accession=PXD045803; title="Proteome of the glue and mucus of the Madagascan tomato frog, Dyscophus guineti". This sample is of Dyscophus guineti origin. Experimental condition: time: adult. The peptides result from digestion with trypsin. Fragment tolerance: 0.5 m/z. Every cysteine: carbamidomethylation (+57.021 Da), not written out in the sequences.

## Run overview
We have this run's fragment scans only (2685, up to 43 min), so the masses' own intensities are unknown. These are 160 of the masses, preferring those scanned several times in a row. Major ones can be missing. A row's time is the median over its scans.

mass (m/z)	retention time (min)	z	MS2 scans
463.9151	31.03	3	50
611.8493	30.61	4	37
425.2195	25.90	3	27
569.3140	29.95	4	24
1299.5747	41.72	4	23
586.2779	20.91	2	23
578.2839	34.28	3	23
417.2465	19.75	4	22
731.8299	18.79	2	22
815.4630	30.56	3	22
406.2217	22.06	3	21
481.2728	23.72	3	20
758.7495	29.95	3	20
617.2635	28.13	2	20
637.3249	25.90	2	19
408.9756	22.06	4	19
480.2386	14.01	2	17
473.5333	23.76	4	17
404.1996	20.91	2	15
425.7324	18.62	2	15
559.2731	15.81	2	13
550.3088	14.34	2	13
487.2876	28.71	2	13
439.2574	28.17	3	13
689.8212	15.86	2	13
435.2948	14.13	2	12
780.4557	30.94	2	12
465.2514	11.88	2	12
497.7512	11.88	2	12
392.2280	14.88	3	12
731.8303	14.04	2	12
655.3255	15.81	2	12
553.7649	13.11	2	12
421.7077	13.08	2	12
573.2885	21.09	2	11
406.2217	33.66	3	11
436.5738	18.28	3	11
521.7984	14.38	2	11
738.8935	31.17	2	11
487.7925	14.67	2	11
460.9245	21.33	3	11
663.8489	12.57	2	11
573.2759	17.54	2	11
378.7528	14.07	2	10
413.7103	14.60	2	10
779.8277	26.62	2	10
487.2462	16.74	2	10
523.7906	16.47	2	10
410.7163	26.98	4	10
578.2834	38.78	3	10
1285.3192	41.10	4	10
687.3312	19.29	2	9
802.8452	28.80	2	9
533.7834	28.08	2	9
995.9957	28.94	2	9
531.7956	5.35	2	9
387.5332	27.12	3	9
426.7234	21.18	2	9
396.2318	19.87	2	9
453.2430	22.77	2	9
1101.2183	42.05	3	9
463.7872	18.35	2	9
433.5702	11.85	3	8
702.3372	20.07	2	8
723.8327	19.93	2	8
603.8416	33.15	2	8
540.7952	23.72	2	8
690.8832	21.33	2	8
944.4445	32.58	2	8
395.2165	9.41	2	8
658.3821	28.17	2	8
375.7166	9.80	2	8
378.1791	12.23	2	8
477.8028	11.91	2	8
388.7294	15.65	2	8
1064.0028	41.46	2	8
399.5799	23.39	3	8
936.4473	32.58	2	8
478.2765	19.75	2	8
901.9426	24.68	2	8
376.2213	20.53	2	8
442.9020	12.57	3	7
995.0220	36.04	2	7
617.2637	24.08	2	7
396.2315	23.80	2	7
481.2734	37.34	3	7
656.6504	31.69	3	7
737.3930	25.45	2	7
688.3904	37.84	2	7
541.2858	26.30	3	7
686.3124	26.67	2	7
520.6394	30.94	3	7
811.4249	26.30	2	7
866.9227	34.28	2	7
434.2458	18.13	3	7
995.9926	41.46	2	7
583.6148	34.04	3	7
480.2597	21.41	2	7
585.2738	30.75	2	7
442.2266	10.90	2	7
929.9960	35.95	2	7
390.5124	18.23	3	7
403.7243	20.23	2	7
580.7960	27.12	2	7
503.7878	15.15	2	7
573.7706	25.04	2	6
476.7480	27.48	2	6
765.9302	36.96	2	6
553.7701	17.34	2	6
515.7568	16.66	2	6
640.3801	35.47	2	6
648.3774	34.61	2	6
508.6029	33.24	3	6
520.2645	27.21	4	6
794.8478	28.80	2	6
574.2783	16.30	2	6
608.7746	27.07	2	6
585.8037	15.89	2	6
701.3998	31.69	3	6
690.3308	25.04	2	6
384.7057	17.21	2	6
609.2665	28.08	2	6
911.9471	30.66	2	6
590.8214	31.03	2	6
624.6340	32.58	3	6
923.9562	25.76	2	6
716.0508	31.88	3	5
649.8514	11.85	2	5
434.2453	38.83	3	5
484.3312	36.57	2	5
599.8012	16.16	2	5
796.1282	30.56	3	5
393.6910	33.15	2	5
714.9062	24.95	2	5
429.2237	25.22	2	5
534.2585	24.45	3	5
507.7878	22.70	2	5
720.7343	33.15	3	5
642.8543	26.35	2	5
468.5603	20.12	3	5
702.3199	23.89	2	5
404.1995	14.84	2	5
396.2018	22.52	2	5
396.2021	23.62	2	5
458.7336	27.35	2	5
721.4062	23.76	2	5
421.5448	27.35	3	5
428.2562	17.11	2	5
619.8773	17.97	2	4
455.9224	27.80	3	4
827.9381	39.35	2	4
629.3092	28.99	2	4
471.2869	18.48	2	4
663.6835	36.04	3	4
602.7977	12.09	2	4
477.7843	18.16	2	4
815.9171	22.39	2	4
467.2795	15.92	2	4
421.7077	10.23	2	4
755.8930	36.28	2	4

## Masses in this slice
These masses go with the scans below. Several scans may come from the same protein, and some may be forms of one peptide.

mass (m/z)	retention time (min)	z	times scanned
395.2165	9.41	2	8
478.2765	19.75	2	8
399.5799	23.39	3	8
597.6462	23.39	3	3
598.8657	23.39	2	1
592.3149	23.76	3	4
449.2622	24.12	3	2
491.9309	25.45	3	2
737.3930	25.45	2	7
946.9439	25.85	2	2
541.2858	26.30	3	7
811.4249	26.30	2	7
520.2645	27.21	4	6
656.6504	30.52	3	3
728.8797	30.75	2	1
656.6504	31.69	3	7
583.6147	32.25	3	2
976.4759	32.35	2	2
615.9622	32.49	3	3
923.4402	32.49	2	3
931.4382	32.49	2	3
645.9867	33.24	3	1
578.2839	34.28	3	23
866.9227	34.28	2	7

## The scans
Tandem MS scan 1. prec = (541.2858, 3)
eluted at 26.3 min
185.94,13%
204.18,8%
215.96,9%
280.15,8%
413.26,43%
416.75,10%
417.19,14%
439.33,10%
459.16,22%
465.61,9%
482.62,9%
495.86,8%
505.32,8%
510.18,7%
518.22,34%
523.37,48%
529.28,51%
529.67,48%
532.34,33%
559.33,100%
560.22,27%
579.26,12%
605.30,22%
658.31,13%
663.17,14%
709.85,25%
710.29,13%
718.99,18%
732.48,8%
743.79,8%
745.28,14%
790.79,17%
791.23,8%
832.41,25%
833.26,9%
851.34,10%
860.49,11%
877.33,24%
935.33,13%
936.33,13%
Peptide call: GKPSGSYLSSVPDISK
How sure: 90%
Protein: PRIT domain-containing protein (A0AAU7BBB6, Dyscophus guineti)
Labelled peaks:
y5 559.33
y5^2 280.15
y6 658.31
y7 745.28
y8 832.41
y8^2 417.19
y14^2 718.99
b9 877.33
b9^2 439.33
b10^2 482.62
b11^2 532.34
y14-H2O^2 709.85
b11-H2O^2 523.37
b2 or b4^2 185.94
y5 M+1 560.22
y8 M+1 833.26

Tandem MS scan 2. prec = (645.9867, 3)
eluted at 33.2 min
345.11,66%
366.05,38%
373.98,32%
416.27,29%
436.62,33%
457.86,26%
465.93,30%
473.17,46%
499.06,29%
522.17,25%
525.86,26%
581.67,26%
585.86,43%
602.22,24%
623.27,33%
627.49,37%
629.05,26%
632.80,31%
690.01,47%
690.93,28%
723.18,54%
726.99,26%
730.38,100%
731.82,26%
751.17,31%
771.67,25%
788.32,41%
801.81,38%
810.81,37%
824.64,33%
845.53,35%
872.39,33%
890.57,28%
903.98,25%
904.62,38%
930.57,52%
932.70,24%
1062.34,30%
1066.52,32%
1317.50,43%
Peptide call: GMKPGMSWMSIGSLGAPTK
How sure: 90%
Protein: PRIT domain-containing protein (A0AAU7BBB6, Dyscophus guineti)
Labelled peaks:
y3 345.11
y4 416.27
y5 473.17
y8 730.38
y10 930.57
y10^2 465.93
y16^2 810.81
b6 602.22
y11-H2O^2 522.17

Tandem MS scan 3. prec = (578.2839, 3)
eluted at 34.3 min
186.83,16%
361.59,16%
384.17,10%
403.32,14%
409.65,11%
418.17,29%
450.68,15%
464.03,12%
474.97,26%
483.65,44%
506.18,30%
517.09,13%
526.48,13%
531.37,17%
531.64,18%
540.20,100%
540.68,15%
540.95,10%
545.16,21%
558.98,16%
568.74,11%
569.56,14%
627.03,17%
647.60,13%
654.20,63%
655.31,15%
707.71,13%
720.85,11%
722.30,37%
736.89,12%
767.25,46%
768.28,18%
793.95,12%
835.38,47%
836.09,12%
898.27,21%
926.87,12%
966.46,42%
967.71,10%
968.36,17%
Peptide call: HPSVPFGLMLN[+0.9840]GYGDK
How sure: 80%
Protein: PRIT domain-containing protein (A0AAU7BBB6, Dyscophus guineti), if the peptide is right
Labelled peaks:
y6 654.20
y7 767.25
y7^2 384.17
y8 898.27
y9^2 506.18
b7 722.30
b7^2 361.59
b8 835.38
b8^2 418.17
b9 966.46
b9^2 483.65
b10^2 540.20
b13^2 707.71
b15^2 793.95
b10-H2O^2 531.37
y6 M+1 655.31
y7 M+1 768.28

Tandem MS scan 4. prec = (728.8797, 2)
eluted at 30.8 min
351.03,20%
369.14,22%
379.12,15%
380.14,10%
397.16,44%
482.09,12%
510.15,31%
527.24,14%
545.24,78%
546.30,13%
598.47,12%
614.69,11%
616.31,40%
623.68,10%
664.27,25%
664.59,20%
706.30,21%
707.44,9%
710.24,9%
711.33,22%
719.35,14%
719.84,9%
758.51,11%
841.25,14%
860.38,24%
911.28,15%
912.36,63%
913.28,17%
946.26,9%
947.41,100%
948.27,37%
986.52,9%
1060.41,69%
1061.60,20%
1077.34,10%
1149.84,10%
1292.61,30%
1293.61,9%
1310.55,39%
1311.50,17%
Peptide call: [-17.0265]-QVSVISDEAPTTVK
How sure: 99%
Protein: PRIT domain-containing protein (A0AAU7BBB6, Dyscophus guineti)
Labelled peaks:
y5 545.24
y6 616.31
y8 860.38
y9 947.41
y10 1060.41
y12^2 623.68
b4 397.16
b5 510.15
b8 841.25
b9 912.36
b13 1310.55
y5-H2O 527.24
y13-H2O^2 664.27
b4-H2O 379.12
b13-H2O 1292.61
a4 369.14
precursor-H2O^2 719.84
y5 M+1 546.30
b9 M+1 913.28
y9 M+1 948.27
y10 M+1 1061.60
b13-H2O M+1 1293.61
b13 M+1 1311.50

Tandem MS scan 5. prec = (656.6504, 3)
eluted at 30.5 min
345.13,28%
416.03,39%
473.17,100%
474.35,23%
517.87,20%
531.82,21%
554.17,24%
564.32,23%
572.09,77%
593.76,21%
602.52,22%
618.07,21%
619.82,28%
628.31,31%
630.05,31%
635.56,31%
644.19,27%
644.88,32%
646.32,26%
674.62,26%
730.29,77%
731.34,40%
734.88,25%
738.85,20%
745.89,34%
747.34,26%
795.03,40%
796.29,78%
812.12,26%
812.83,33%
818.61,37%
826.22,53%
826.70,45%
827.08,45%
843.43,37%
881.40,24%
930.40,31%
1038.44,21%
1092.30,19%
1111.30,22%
Peptide call: GMKPGM[+15.9949]SWM[+15.9949]SIGSLGAPTK
How sure: 30%
Competing matches: GM[+15.9949]KPGMSWM[+15.9949]SIGSLGAPTK 25%; GM[+15.9949]KPGM[+15.9949]SWMSIGSLGAPTK 20%
Positional isomers that this scan does not fully resolve.
Protein: PRIT domain-containing protein (A0AAU7BBB6, Dyscophus guineti), if the peptide is right
Labelled peaks (best match):
y3 345.13
y4 416.03
y5 473.17
y8 730.29
y9 843.43
y10 930.40
y16^2 826.22
b6 618.07
b9 1038.44
b11^2 619.82
b16^2 812.83
y17-H2O^2 881.40
b10-H2O^2 554.17
y5 M+1 474.35
y8 M+1 731.34

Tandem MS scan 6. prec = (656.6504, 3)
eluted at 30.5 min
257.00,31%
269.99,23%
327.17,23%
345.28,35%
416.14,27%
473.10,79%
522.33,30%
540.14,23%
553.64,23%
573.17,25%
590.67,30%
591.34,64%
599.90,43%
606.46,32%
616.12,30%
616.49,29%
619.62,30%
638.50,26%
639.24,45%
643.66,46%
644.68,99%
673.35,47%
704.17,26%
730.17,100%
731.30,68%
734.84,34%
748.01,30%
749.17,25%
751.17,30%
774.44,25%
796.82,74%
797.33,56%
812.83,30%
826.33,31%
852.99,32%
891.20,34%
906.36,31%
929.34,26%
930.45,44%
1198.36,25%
Against scan 2, this peptide measures about 31.99 Da heavier. The peaks in common include scan 2's y3, y4, y5, y8 and y10. Moved by the same mass, divided by the ion's charge: scan 2's y16^2 to 826.33.
Peptide call: GMKPGM[+15.9949]SWM[+15.9949]SIGSLGAPTK
How sure: 75%
Competing matches: GM[+15.9949]KPGMSWM[+15.9949]SIGSLGAPTK 10%
Positional isomers that this scan does not fully resolve.
Protein: PRIT domain-containing protein (A0AAU7BBB6, Dyscophus guineti)
Labelled peaks (best match):
y3 345.28
y4 416.14
y5 473.10
y7 673.35
y8 730.17
y10 930.45
y16^2 826.33
b8 891.20
b11^2 619.62
b14^2 748.01
b16^2 812.83
y3-H2O 327.17

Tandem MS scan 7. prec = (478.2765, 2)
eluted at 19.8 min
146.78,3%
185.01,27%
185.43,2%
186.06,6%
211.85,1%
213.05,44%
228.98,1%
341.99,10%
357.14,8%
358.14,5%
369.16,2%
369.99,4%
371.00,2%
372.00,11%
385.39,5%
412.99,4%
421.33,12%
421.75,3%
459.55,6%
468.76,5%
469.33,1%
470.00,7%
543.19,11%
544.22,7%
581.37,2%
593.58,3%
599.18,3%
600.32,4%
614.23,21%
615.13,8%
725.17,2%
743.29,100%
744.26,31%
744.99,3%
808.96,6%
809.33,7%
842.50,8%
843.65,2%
Peptide call: IVEAGEPLK
How sure: 99%
Protein: PRIT domain-containing protein (A0AAU7BBB6, Dyscophus guineti)
Labelled peaks:
y3 357.14
y5 543.19
y6 614.23
y7 743.29
y7^2 372.00
y8 842.50
y8^2 421.75
b2 213.05
b3 341.99
b6 599.18
b8 809.33
a2 185.01
y6 M+1 615.13
y7 M+1 744.26
y8 M+1 843.65

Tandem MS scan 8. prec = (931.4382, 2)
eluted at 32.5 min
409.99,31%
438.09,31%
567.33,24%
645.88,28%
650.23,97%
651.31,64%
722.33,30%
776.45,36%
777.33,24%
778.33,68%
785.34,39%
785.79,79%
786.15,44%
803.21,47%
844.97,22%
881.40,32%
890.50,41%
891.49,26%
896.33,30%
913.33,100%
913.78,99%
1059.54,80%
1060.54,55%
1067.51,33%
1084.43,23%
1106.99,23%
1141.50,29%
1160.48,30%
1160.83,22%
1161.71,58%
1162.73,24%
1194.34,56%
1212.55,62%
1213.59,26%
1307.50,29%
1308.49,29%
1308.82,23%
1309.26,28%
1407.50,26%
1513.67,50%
Peptide call: EYYVM[+15.9949]TPALGAPDQYK
How sure: 99%
Protein: PRIT domain-containing protein (A0AAU7BBB6, Dyscophus guineti)
Labelled peaks:
y5 650.23
y7 778.33
y10 1059.54
y11 1160.48
y12 1307.50
y14^2 785.79
b6 803.21
b9 1084.43
b10 1141.50
b11 1212.55
b13-NH3 1407.50
y3 or b3-H2O 438.09
y10 M+1 1060.54
b11 M+1 1213.59
y12 M+1 1308.49

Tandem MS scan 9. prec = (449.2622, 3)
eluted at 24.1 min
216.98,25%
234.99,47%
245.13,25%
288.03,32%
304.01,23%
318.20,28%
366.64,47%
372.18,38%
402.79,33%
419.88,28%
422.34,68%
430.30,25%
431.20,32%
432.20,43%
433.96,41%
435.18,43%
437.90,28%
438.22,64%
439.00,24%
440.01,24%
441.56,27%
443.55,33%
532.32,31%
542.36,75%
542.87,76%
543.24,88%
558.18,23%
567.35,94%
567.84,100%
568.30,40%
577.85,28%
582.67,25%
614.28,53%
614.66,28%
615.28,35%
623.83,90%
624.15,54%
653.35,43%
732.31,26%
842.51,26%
Relative to scan 7, this peptide measures about 390.23 Da heavier. Recurring here: that scan's y5, y6 and y7^2. Moved by the same mass: scan 7's b3 to 732.31 (b6 here).
Peptide call: VYKIVEAGEPLK
How sure: 99%
Protein: PRIT domain-containing protein (A0AAU7BBB6, Dyscophus guineti)
Labelled peaks:
y5 543.24
y6 614.28
y7^2 372.18
y10^2 542.36
y11^2 623.83
b6 732.31
b6^2 366.64
b8^2 431.20
b2-H2O 245.13
a2 234.99
y8 or b8-H2O 842.51
precursor-H2O^3 443.55

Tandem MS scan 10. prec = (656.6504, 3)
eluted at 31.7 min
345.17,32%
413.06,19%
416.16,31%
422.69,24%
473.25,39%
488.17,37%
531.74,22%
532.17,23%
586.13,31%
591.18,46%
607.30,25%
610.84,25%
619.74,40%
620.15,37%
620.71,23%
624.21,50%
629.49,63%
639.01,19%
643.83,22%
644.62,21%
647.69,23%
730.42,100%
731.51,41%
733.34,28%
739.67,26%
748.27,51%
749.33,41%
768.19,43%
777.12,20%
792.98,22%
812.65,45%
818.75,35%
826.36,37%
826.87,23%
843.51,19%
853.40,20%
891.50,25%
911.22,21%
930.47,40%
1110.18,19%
Compared with scan 2, this peptide measures about 31.99 Da heavier. Recurring here: scan 2's y3, y4, y5, y8 and y10. Shifted by that mass, divided by the ion's charge: that scan's y16^2 to 826.36.
Peptide call: GMKPGM[+15.9949]SWM[+15.9949]SIGSLGAPTK
How sure: 65%
Competing matches: GM[+15.9949]KPGMSWM[+15.9949]SIGSLGAPTK 15%; GM[+15.9949]KPGM[+15.9949]SWMSIGSLGAPTK 5%
Positional isomers that this scan does not fully resolve.
Protein: PRIT domain-containing protein (A0AAU7BBB6, Dyscophus guineti)
Labelled peaks (best match):
y3 345.17
y4 416.16
y5 473.25
y6 586.13
y8 730.42
y9 843.51
y9^2 422.69
y10 930.47
y16^2 826.36
b11^2 619.74
b14^2 748.27
b15^2 777.12
b16^2 812.65
b18^2 911.22
b11-H2O^2 610.84
y8 M+1 731.51

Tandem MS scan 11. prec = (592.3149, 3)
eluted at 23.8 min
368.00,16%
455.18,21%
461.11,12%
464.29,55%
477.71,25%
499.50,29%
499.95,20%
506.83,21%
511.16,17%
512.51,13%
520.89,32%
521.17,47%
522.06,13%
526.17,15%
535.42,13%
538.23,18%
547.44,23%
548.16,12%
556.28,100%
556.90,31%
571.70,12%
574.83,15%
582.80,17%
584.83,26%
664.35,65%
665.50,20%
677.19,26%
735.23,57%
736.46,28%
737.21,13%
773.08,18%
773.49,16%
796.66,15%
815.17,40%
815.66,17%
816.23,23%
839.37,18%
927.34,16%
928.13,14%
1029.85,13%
Peptide call: VMSSRPVAVIAGQTCAK
How sure: 90%
Protein: PRIT domain-containing protein (A0AAU7BBB6, Dyscophus guineti)
Labelled peaks:
y6 664.35
y7 735.23
y15^2 773.08
b9 927.34
b9^2 464.29
b10^2 521.17
b11^2 556.28
b12^2 584.83
b16^2 815.17
b11-H2O^2 547.44
y6 M+1 665.50

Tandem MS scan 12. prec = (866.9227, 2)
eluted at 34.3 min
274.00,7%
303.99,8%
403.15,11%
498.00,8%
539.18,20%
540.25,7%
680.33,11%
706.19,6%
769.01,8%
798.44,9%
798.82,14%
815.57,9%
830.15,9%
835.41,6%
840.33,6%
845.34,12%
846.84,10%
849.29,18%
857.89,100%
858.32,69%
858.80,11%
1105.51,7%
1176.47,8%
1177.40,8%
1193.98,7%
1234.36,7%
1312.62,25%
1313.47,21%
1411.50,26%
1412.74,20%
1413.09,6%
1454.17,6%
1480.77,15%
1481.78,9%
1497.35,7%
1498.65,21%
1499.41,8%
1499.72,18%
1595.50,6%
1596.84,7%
Peptide call: HPSVPFGLMLN[+0.9840]GYGDK
How sure: 85%
Protein: PRIT domain-containing protein (A0AAU7BBB6, Dyscophus guineti)
Labelled peaks:
y5 539.18
y12 1312.62
y13 1411.50
y13^2 706.19
y14 1498.65
y15 1595.50
y15^2 798.82
b8 835.41
y14-H2O 1480.77
b3-H2O 303.99
b4-H2O 403.15
b11-H2O 1176.47
b12-NH3 1234.36
precursor-H2O^2 857.89
y5 M+1 540.25
y12 M+1 1313.47
y14-H2O M+1 1481.78

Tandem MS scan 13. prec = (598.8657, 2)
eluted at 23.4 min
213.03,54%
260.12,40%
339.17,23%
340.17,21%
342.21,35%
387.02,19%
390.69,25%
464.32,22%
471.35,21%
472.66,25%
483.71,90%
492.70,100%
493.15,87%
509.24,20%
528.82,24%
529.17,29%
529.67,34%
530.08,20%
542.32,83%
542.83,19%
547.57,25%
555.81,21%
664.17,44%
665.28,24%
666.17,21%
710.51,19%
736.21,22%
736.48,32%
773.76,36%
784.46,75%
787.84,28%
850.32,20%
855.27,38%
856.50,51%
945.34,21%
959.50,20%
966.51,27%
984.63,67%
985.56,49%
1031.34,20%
Compared with scan 7, the neutral mass is about 241.18 Da heavier. Recurring here: scan 7's b2 and b3. Shifted by that mass, divided by the ion's charge: that scan's y5 to 784.46 (y7 here), y6 to 855.27 (y8 here), y7 to 984.63 (y9 here), y7^2 to 492.70 (y9^2 here), y8^2 to 542.32 (y10^2 here).
Peptide call: IVEAGEPLKIK
How sure: 99%
Protein: PRIT domain-containing protein (A0AAU7BBB6, Dyscophus guineti)
Labelled peaks:
y2 260.12
y7 784.46
y8 855.27
y9 984.63
y9^2 492.70
y10^2 542.32
b2 213.03
b3 342.21
y9-H2O 966.51
y9 M+1 985.56

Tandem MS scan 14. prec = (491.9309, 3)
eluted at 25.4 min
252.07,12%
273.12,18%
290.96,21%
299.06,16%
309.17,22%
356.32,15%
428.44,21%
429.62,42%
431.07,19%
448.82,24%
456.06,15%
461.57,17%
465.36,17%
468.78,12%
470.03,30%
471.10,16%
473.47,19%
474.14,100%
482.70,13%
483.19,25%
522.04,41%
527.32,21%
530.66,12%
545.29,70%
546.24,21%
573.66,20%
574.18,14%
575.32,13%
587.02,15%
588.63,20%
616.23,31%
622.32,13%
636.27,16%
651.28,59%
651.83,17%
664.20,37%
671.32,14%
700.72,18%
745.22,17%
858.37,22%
Against scan 4, this peptide measures about 17.03 Da heavier. Shared peaks include scan 4's y5 and y6. Moved by the same mass: that scan's b5 to 527.32, b8 to 858.37.
Peptide call: QVSVISDEAPTTVK
How sure: 90%
Protein: PRIT domain-containing protein (A0AAU7BBB6, Dyscophus guineti)
Labelled peaks:
y5 545.29
y5^2 273.12
y6 616.23
y7 745.22
y9^2 474.14
y10^2 530.66
b5 527.32
b8 858.37
b8^2 429.62
b13^2 664.20
b7-H2O^2 356.32
b9^2 or y9-H2O^2 465.36
y5 M+1 546.24

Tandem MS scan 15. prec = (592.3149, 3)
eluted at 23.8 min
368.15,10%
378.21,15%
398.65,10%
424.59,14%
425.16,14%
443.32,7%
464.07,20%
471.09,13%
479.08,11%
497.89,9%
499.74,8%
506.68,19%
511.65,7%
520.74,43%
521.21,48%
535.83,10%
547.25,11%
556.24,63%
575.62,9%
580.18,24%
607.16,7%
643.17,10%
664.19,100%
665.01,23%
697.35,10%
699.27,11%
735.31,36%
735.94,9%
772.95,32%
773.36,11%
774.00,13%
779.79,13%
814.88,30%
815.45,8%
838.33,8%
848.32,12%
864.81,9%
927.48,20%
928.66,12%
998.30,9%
Same precursor as scan 11 and at about the same time. The peaks in common include scan 11's b9, b9^2, b10^2, b11^2, b16^2, y6, y7 and y15^2.
Peptide call: VMSSRPVAVIAGQTCAK
How sure: 99%
Protein: PRIT domain-containing protein (A0AAU7BBB6, Dyscophus guineti)
Labelled peaks:
y3 378.21
y4 479.08
y5 607.16
y6 664.19
y7 735.31
y7^2 368.15
y8 848.32
y8^2 424.59
y15^2 772.95
y16^2 838.33
b9 927.48
b9^2 464.07
b10^2 521.21
b11^2 556.24
b14^2 699.27
b15^2 779.79
b16^2 814.88
b10-H2O^2 511.65
b11-H2O^2 547.25
y6 M+1 665.01
b9 M+1 928.66

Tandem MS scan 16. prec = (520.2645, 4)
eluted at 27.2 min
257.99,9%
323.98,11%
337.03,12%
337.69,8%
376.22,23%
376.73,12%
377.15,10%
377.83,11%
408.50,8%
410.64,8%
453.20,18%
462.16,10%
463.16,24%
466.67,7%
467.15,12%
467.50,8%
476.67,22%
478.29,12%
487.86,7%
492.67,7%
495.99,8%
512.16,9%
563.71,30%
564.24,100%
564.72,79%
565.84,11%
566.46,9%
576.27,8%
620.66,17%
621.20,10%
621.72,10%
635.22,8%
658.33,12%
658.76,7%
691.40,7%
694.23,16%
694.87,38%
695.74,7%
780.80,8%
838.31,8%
Peptide call: not identified

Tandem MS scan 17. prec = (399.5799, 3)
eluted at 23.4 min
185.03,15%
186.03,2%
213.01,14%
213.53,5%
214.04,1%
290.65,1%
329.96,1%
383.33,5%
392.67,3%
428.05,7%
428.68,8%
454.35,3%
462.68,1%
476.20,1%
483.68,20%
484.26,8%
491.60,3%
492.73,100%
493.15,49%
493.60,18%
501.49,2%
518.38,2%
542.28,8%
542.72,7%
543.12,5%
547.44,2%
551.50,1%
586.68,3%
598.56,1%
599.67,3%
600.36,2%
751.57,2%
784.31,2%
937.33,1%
The same neutral mass as scan 13, in a different charge state and at about the same time. Shared peaks include scan 13's b2, y9^2 and y10^2.
Peptide call: IVEAGEPLKIK
How sure: 99%
Protein: PRIT domain-containing protein (A0AAU7BBB6, Dyscophus guineti)
Labelled peaks:
y4 501.49
y5 598.56
y7^2 392.67
y8^2 428.68
y9^2 492.73
y10^2 542.28
b2 213.01
a2 185.03
y9-H2O^2 or y4-H2O 483.68

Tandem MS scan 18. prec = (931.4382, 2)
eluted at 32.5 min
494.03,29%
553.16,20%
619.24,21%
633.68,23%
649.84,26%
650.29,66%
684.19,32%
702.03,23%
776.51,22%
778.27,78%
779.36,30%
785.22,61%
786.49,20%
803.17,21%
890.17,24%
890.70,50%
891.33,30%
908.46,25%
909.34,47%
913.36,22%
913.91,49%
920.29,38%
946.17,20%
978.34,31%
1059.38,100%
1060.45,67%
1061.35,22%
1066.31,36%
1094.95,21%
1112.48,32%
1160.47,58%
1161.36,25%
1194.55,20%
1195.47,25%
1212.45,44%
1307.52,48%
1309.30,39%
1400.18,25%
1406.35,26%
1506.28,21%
Same precursor as scan 8 and at about the same time. The peaks in common include scan 8's b6, b11, y5, y7, y10, y11 and y12.
Peptide call: EYYVM[+15.9949]TPALGAPDQYK
How sure: 99%
Protein: PRIT domain-containing protein (A0AAU7BBB6, Dyscophus guineti)
Labelled peaks:
y4 553.16
y5 650.29
y7 778.27
y8 891.33
y10 1059.38
y11 1160.47
y12 1307.52
b5 702.03
b6 803.17
b11 1212.45
y14-H2O^2 776.51
b5-H2O 684.19
b11-H2O 1194.55
b6-H2O or y14^2 785.22
y7 M+1 779.36
y10 M+1 1060.45
y11 M+1 1161.36

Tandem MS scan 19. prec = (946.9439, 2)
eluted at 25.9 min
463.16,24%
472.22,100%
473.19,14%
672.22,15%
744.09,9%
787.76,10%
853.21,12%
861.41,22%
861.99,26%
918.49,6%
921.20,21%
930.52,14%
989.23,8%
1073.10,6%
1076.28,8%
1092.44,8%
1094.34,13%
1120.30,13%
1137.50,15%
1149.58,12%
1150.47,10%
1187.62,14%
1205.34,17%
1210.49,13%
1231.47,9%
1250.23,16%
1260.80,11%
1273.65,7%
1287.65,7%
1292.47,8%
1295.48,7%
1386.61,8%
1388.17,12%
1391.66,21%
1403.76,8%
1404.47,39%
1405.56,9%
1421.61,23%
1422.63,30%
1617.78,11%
Peptide call: GNIGCNQGYEQSIPVEK
How sure: 99%
Protein: PRIT domain-containing protein (A0AAU7BBB6, Dyscophus guineti)
Labelled peaks:
y4 472.22
y9 1092.44
y10 1149.58
y12 1391.66
y15^2 861.41
y16^2 918.49
b13 1421.61
b15 1617.78
b13-NH3 1404.47
y4 M+1 473.19
y10 M+1 1150.47
b13-NH3 M+1 1405.56

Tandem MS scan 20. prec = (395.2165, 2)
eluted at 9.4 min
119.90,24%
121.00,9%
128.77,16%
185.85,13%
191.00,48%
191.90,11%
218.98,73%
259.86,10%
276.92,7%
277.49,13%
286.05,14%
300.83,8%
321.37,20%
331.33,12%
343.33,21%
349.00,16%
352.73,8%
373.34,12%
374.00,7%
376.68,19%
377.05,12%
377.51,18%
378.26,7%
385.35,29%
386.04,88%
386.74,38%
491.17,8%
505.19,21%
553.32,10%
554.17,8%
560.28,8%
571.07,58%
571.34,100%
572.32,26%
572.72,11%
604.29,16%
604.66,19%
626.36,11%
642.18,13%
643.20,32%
Peptide call: FASHTVK
How sure: 80%
Protein: PRIT domain-containing protein (A0AAU7BBB6, Dyscophus guineti), if the peptide is right
Labelled peaks:
y5 571.34
y5^2 286.05
y6 642.18
b2 218.98
b6 643.20
a2 191.00
precursor-H2O^2 386.04
y5 M+1 572.32

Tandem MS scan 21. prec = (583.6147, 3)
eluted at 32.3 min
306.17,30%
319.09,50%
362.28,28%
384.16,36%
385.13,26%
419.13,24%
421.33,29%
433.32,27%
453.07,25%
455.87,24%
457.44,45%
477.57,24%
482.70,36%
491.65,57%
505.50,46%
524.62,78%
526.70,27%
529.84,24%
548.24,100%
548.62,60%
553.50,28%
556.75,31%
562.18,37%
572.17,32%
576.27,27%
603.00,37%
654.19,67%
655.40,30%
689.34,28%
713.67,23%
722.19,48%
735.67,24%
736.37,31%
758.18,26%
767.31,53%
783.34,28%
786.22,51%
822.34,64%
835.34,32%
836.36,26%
Peptide call: HPSVPFGLM[+15.9949]LN[+0.9840]GYGDK
How sure: 95%
Protein: PRIT domain-containing protein (A0AAU7BBB6, Dyscophus guineti)
Labelled peaks:
y3 319.09
y6 654.19
y7 767.31
y7^2 384.16
y8^2 457.44
y14^2 758.18
b8 835.34
b9^2 491.65
b10^2 548.24

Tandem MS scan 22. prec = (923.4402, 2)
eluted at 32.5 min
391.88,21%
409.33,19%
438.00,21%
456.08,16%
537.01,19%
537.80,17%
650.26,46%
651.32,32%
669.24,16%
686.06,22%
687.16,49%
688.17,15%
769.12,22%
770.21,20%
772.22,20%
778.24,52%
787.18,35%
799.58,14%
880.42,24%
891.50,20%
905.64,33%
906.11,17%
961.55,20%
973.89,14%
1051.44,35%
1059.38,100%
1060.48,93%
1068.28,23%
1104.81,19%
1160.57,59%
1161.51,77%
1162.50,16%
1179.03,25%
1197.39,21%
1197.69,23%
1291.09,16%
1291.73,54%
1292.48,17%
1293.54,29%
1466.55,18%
Compared with scan 8, the neutral mass is about 16.00 Da lighter. Shared peaks include that scan's y5, y7, y10 and y11. Moved by the same mass: scan 8's b6 to 787.18, b9 to 1068.28, y12 to 1291.73.
Peptide call: EYYVMTPALGAPDQYK
How sure: 99%
Protein: PRIT domain-containing protein (A0AAU7BBB6, Dyscophus guineti)
Labelled peaks:
y5 650.26
y7 778.24
y8 891.50
y10 1059.38
y11 1160.57
y12 1291.73
b3 456.08
b5 686.06
b6 787.18
b9 1068.28
b12 1293.54
b4-H2O 537.01
b6-H2O 769.12
y3 or b3-H2O 438.00

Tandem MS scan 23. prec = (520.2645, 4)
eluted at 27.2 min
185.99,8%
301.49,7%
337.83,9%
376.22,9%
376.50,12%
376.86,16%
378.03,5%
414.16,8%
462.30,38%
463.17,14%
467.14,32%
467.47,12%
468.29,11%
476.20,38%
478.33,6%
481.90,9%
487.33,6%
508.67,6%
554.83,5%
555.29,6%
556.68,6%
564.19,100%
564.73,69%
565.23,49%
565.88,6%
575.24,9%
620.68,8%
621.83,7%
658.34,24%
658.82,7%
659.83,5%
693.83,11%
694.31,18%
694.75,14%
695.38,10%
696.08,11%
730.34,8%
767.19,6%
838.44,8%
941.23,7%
Peptide call: GKDFATAFLPNNNN[+0.9840]NKPSK
How sure: 15%
Competing matches: GKDFATAFLPN[+0.9840]NNNNKPSK 10%; GKDFATAFLPNN[+0.9840]NNNKPSK 10%; GKDFATAFLPNNN[+0.9840]NNKPSK 10%
Positional isomers that this scan does not fully resolve.
Protein: PRIT domain-containing protein (A0AAU7BBB6, Dyscophus guineti), if the peptide is right
Labelled peaks (best match):
y10^2 564.19
y10^3 376.86
y11^2 620.68
y12^2 694.31
b2 185.99
b8 838.44
b9^2 476.20
b13^2 696.08
b9-H2O^2 467.14

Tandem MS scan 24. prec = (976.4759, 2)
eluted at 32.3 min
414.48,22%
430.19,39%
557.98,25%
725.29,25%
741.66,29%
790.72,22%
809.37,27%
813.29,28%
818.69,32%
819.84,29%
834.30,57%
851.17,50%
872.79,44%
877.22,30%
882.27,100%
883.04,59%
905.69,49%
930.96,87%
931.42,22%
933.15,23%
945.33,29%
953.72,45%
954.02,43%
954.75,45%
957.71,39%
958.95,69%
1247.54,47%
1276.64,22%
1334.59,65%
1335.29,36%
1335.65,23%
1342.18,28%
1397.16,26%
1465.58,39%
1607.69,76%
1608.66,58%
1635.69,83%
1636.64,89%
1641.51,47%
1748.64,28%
Peptide call: GMKPGM[+15.9949]SWMSIGSLGAPTK
How sure: 80%
Competing matches: GMKP[+15.9949]GMSWMSIGSLGAPTK 5%
Positional isomers that this scan does not fully resolve.
Protein: PRIT domain-containing protein (A0AAU7BBB6, Dyscophus guineti)
Labelled peaks (best match):
y12 1247.54
y13 1334.59
y14^2 741.66
y16 1635.69
y16^2 818.69
y17^2 882.27
b16 1607.69
y16-H2O^2 809.37
b16 M+1 1608.66
y16 M+1 1636.64

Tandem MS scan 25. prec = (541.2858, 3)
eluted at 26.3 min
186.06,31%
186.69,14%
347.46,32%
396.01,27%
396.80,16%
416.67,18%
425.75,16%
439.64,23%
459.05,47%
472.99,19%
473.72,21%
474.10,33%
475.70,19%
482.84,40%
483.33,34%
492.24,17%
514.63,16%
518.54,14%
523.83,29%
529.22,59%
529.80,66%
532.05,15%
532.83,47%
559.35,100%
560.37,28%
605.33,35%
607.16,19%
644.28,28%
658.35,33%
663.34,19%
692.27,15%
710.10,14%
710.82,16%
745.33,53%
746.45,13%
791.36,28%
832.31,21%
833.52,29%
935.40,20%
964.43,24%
The same precursor as scan 1 and at about the same time. Recurring here: that scan's b9^2, b10^2, y5, y6, y7 and y8.
Peptide call: GKPSGSYLSSVPDISK
How sure: 99%
Protein: PRIT domain-containing protein (A0AAU7BBB6, Dyscophus guineti)
Labelled peaks:
y5 559.35
y6 658.35
y7 745.33
y8 832.31
y8^2 416.67
b2 186.06
b8^2 396.01
b9^2 439.64
b10 964.43
b10^2 482.84
y9^2 or b10-H2O^2 473.72
y5 M+1 560.37
y7 M+1 746.45

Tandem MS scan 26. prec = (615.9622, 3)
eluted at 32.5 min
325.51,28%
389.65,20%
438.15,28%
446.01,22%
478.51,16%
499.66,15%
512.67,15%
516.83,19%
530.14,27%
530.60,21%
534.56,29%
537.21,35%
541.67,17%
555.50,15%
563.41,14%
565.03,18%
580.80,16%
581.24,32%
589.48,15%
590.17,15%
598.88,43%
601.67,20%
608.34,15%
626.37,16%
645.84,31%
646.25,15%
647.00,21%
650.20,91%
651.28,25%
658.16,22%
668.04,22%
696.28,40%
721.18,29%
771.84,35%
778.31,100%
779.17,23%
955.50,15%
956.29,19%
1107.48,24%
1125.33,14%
Against scan 8, the neutral mass is about 16.00 Da lighter. The peaks in common include scan 8's y5 and y7. Moved by the same mass: that scan's b10 to 1125.33.
Peptide call: EYYVMTPALGAPDQYK
How sure: 99%
Protein: PRIT domain-containing protein (A0AAU7BBB6, Dyscophus guineti)
Labelled peaks:
y3 438.15
y5 650.20
y6 721.18
y7 778.31
y7^2 389.65
y8^2 446.01
y10^2 530.14
y11^2 581.24
y12^2 646.25
y13^2 696.28
b8 955.50
b8^2 478.51
b9^2 534.56
b10 1125.33
b10^2 563.41
b11^2 598.88
b4-H2O 537.21
b10-H2O 1107.48
a5 658.16
y5 M+1 651.28
y7 M+1 779.17

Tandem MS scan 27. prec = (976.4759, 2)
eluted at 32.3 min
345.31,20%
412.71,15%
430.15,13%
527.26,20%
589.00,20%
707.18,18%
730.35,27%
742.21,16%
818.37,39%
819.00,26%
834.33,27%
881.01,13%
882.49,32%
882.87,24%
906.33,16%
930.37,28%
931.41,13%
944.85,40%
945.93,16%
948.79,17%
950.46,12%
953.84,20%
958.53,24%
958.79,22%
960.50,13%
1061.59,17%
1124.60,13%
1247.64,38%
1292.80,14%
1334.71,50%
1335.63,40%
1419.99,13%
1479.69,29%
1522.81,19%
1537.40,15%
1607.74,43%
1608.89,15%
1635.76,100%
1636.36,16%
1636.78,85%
Compared with scan 2, this peptide measures about 16.00 Da heavier. Shared peaks include that scan's y3, y8 and y10. Moved by the same mass, divided by the ion's charge: that scan's y16^2 to 818.37.
Peptide call: GMKPGM[+15.9949]SWMSIGSLGAPTK
How sure: 60%
Competing matches: GMKP[+15.9949]GMSWMSIGSLGAPTK 40%
Positional isomers that this scan does not fully resolve.
Protein: PRIT domain-containing protein (A0AAU7BBB6, Dyscophus guineti)
Labelled peaks (best match):
y3 345.31
y8 730.35
y10 930.37
y11 1061.59
y12 1247.64
y13 1334.71
y16 1635.76
y16^2 818.37
y17^2 882.49
b14 1479.69
b16 1607.74
y10 M+1 931.41
y13 M+1 1335.63
b16 M+1 1608.89

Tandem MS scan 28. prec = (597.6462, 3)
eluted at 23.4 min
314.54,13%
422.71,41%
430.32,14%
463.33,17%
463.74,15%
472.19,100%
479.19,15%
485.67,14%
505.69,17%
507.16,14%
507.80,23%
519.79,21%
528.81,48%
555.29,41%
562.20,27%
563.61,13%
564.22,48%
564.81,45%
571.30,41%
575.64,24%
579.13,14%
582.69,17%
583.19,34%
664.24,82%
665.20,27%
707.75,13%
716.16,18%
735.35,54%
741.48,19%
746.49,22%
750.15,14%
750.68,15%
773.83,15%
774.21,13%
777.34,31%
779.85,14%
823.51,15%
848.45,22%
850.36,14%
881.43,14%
Compared with scan 11, the neutral mass is about 15.99 Da heavier. The peaks in common include scan 11's y6 and y7. Moved by the same mass, divided by the ion's charge: that scan's b9^2 to 472.19, b10^2 to 528.81, b11^2 to 564.22.
Peptide call: VM[+15.9949]SSRPVAVIAGQTCAK
How sure: 90%
Protein: PRIT domain-containing protein (A0AAU7BBB6, Dyscophus guineti)
Labelled peaks:
y4 479.19
y6 664.24
y7 735.35
y8 848.45
b8^2 422.71
b9^2 472.19
b10^2 528.81
b11^2 564.22
b9-H2O^2 463.33
b10-H2O^2 519.79
b11-H2O^2 555.29
y6 M+1 665.20

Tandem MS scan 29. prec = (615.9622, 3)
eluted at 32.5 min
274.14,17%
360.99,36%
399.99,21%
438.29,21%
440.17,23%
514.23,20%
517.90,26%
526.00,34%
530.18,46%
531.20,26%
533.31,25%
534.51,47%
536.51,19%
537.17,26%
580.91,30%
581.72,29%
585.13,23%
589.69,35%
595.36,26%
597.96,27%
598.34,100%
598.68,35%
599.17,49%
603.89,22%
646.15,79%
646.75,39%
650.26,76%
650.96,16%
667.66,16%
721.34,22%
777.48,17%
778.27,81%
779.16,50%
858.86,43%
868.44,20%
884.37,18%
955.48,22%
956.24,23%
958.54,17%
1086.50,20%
Same precursor as scan 26 and at about the same time. The peaks in common include scan 26's b11^2, y3, y5, y6, y7, y10^2, y11^2 and y12^2.
Peptide call: EYYVMTPALGAPDQYK
How sure: 99%
Protein: PRIT domain-containing protein (A0AAU7BBB6, Dyscophus guineti)
Labelled peaks:
y3 438.29
y5 650.26
y6 721.34
y7 778.27
y10^2 530.18
y11^2 580.91
y12^2 646.15
y14^2 777.48
y15^2 858.86
b7 884.37
b8 955.48
b9^2 534.51
b11^2 598.68
b4-H2O 537.17
b9-H2O^2 526.00
b11-H2O^2 589.69
y7 M+1 779.16

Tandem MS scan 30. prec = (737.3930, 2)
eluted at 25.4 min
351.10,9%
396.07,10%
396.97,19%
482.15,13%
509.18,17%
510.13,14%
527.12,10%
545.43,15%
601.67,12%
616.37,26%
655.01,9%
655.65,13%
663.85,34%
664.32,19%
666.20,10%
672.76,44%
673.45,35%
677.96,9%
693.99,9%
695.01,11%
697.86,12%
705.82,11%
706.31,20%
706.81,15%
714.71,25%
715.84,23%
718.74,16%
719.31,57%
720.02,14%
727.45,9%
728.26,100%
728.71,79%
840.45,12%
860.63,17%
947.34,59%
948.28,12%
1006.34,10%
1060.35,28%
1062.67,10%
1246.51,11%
Relative to scan 4, the neutral mass is about 17.03 Da heavier. The peaks in common include that scan's y5, y6, y8, y9 and y10.
Peptide call: QVSVISDEAPTTVK
How sure: 99%
Protein: PRIT domain-containing protein (A0AAU7BBB6, Dyscophus guineti)
Labelled peaks:
y5 545.43
y6 616.37
y8 860.63
y9 947.34
y10 1060.35
y12 1246.51
y13^2 673.45
y7-H2O 727.45
b4-H2O 396.07
b5-H2O 509.18
b8-H2O 840.45
precursor-H2O^2 728.26
y9 M+1 948.28

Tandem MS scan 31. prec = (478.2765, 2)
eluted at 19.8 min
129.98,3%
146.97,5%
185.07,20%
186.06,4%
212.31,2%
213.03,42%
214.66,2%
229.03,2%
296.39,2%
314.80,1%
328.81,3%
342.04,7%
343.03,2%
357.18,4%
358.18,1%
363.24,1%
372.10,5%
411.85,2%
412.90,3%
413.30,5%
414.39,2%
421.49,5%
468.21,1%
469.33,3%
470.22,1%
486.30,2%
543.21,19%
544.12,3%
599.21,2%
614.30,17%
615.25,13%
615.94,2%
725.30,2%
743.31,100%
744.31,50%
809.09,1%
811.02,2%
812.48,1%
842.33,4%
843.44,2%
Same precursor as scan 7 and at about the same time. The peaks in common include that scan's b3, b6, y3, y5, y6, y7, y7^2 and y8.
Peptide call: IVEAGEPLK
How sure: 99%
Protein: PRIT domain-containing protein (A0AAU7BBB6, Dyscophus guineti)
Labelled peaks:
y1 146.97
y3 357.18
y5 543.21
y6 614.30
y7 743.31
y7^2 372.10
y8 842.33
b2 213.03
b3 342.04
b6 599.21
y1-NH3 129.98
a2 185.07
y3 M+1 358.18
y5 M+1 544.12
y7 M+1 744.31
y8 M+1 843.44

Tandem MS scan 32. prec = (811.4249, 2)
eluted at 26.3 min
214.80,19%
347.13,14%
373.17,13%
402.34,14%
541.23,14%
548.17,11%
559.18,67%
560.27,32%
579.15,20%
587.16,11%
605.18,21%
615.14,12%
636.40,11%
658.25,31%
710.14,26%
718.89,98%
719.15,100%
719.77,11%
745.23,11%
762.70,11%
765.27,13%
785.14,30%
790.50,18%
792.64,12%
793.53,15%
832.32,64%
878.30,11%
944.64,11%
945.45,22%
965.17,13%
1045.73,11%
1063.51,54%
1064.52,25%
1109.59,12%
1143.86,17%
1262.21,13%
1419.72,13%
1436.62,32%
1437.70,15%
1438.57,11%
Same neutral mass as scan 1, at another charge and at about the same time. The peaks in common include scan 1's y5, y6, y7, y8 and y14^2.
Peptide call: GKPSGSYLSSVPDISK
How sure: 90%
Protein: PRIT domain-containing protein (A0AAU7BBB6, Dyscophus guineti)
Labelled peaks:
y3 347.13
y5 559.18
y6 658.25
y7 745.23
y8 832.32
y9 945.45
y14 1436.62
y14^2 719.15
b11 1063.51
y5-H2O 541.23
y5 M+1 560.27
b11 M+1 1064.52
y14 M+1 1437.70

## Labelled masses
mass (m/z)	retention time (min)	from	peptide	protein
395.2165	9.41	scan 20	FASHTVK (uncertain)	PRIT domain-containing protein (A0AAU7BBB6), if the peptide is right
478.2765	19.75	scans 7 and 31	IVEAGEPLK	PRIT domain-containing protein (A0AAU7BBB6)
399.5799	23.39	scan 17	IVEAGEPLKIK	PRIT domain-containing protein (A0AAU7BBB6)
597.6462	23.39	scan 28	VM[+15.9949]SSRPVAVIAGQTCAK	PRIT domain-containing protein (A0AAU7BBB6)
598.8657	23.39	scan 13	IVEAGEPLKIK	PRIT domain-containing protein (A0AAU7BBB6)
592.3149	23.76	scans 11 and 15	VMSSRPVAVIAGQTCAK	PRIT domain-containing protein (A0AAU7BBB6)
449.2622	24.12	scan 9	VYKIVEAGEPLK	PRIT domain-containing protein (A0AAU7BBB6)
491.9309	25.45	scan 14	QVSVISDEAPTTVK	PRIT domain-containing protein (A0AAU7BBB6)
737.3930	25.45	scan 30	QVSVISDEAPTTVK	PRIT domain-containing protein (A0AAU7BBB6)
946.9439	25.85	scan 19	GNIGCNQGYEQSIPVEK	PRIT domain-containing protein (A0AAU7BBB6)
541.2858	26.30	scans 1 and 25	GKPSGSYLSSVPDISK	PRIT domain-containing protein (A0AAU7BBB6)
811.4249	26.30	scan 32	GKPSGSYLSSVPDISK	PRIT domain-containing protein (A0AAU7BBB6)
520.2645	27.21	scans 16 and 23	GKDFATAFLPNNNN[+0.9840]NKPSK (only a guess)	PRIT domain-containing protein (A0AAU7BBB6), if the peptide is right
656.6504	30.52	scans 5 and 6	GMKPGM[+15.9949]SWM[+15.9949]SIGSLGAPTK (site uncertain)	PRIT domain-containing protein (A0AAU7BBB6)
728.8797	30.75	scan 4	[-17.0265]-QVSVISDEAPTTVK	PRIT domain-containing protein (A0AAU7BBB6)
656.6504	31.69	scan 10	GMKPGM[+15.9949]SWM[+15.9949]SIGSLGAPTK (site uncertain)	PRIT domain-containing protein (A0AAU7BBB6)
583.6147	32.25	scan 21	HPSVPFGLM[+15.9949]LN[+0.9840]GYGDK	PRIT domain-containing protein (A0AAU7BBB6)
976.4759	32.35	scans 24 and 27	GMKPGM[+15.9949]SWMSIGSLGAPTK (site uncertain)	PRIT domain-containing protein (A0AAU7BBB6)
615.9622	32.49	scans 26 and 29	EYYVMTPALGAPDQYK	PRIT domain-containing protein (A0AAU7BBB6)
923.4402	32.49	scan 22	EYYVMTPALGAPDQYK	PRIT domain-containing protein (A0AAU7BBB6)
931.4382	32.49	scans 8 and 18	EYYVM[+15.9949]TPALGAPDQYK	PRIT domain-containing protein (A0AAU7BBB6)
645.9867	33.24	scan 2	GMKPGMSWMSIGSLGAPTK	PRIT domain-containing protein (A0AAU7BBB6)
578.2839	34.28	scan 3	HPSVPFGLMLN[+0.9840]GYGDK (uncertain)	PRIT domain-containing protein (A0AAU7BBB6), if the peptide is right
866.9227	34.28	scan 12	HPSVPFGLMLN[+0.9840]GYGDK	PRIT domain-containing protein (A0AAU7BBB6)

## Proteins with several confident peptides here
- Scans 1, 2, 4, 6, 7, 8, 9, 10, 11, 12, 13, 14, 15, 17, 18, 19, 21, 22, 24, 25, 26, 27, 28, 29, 30, 31 and 32: 10 peptides of PRIT domain-containing protein (A0AAU7BBB6, Dyscophus guineti). These scans cover residues 2104-2133, 2176-2209, 2247-2260, 2288-2303, 2370-2385 and 2630-2648 of its 3243 residues. Scans 3, 5, 20 and 23 may belong here too.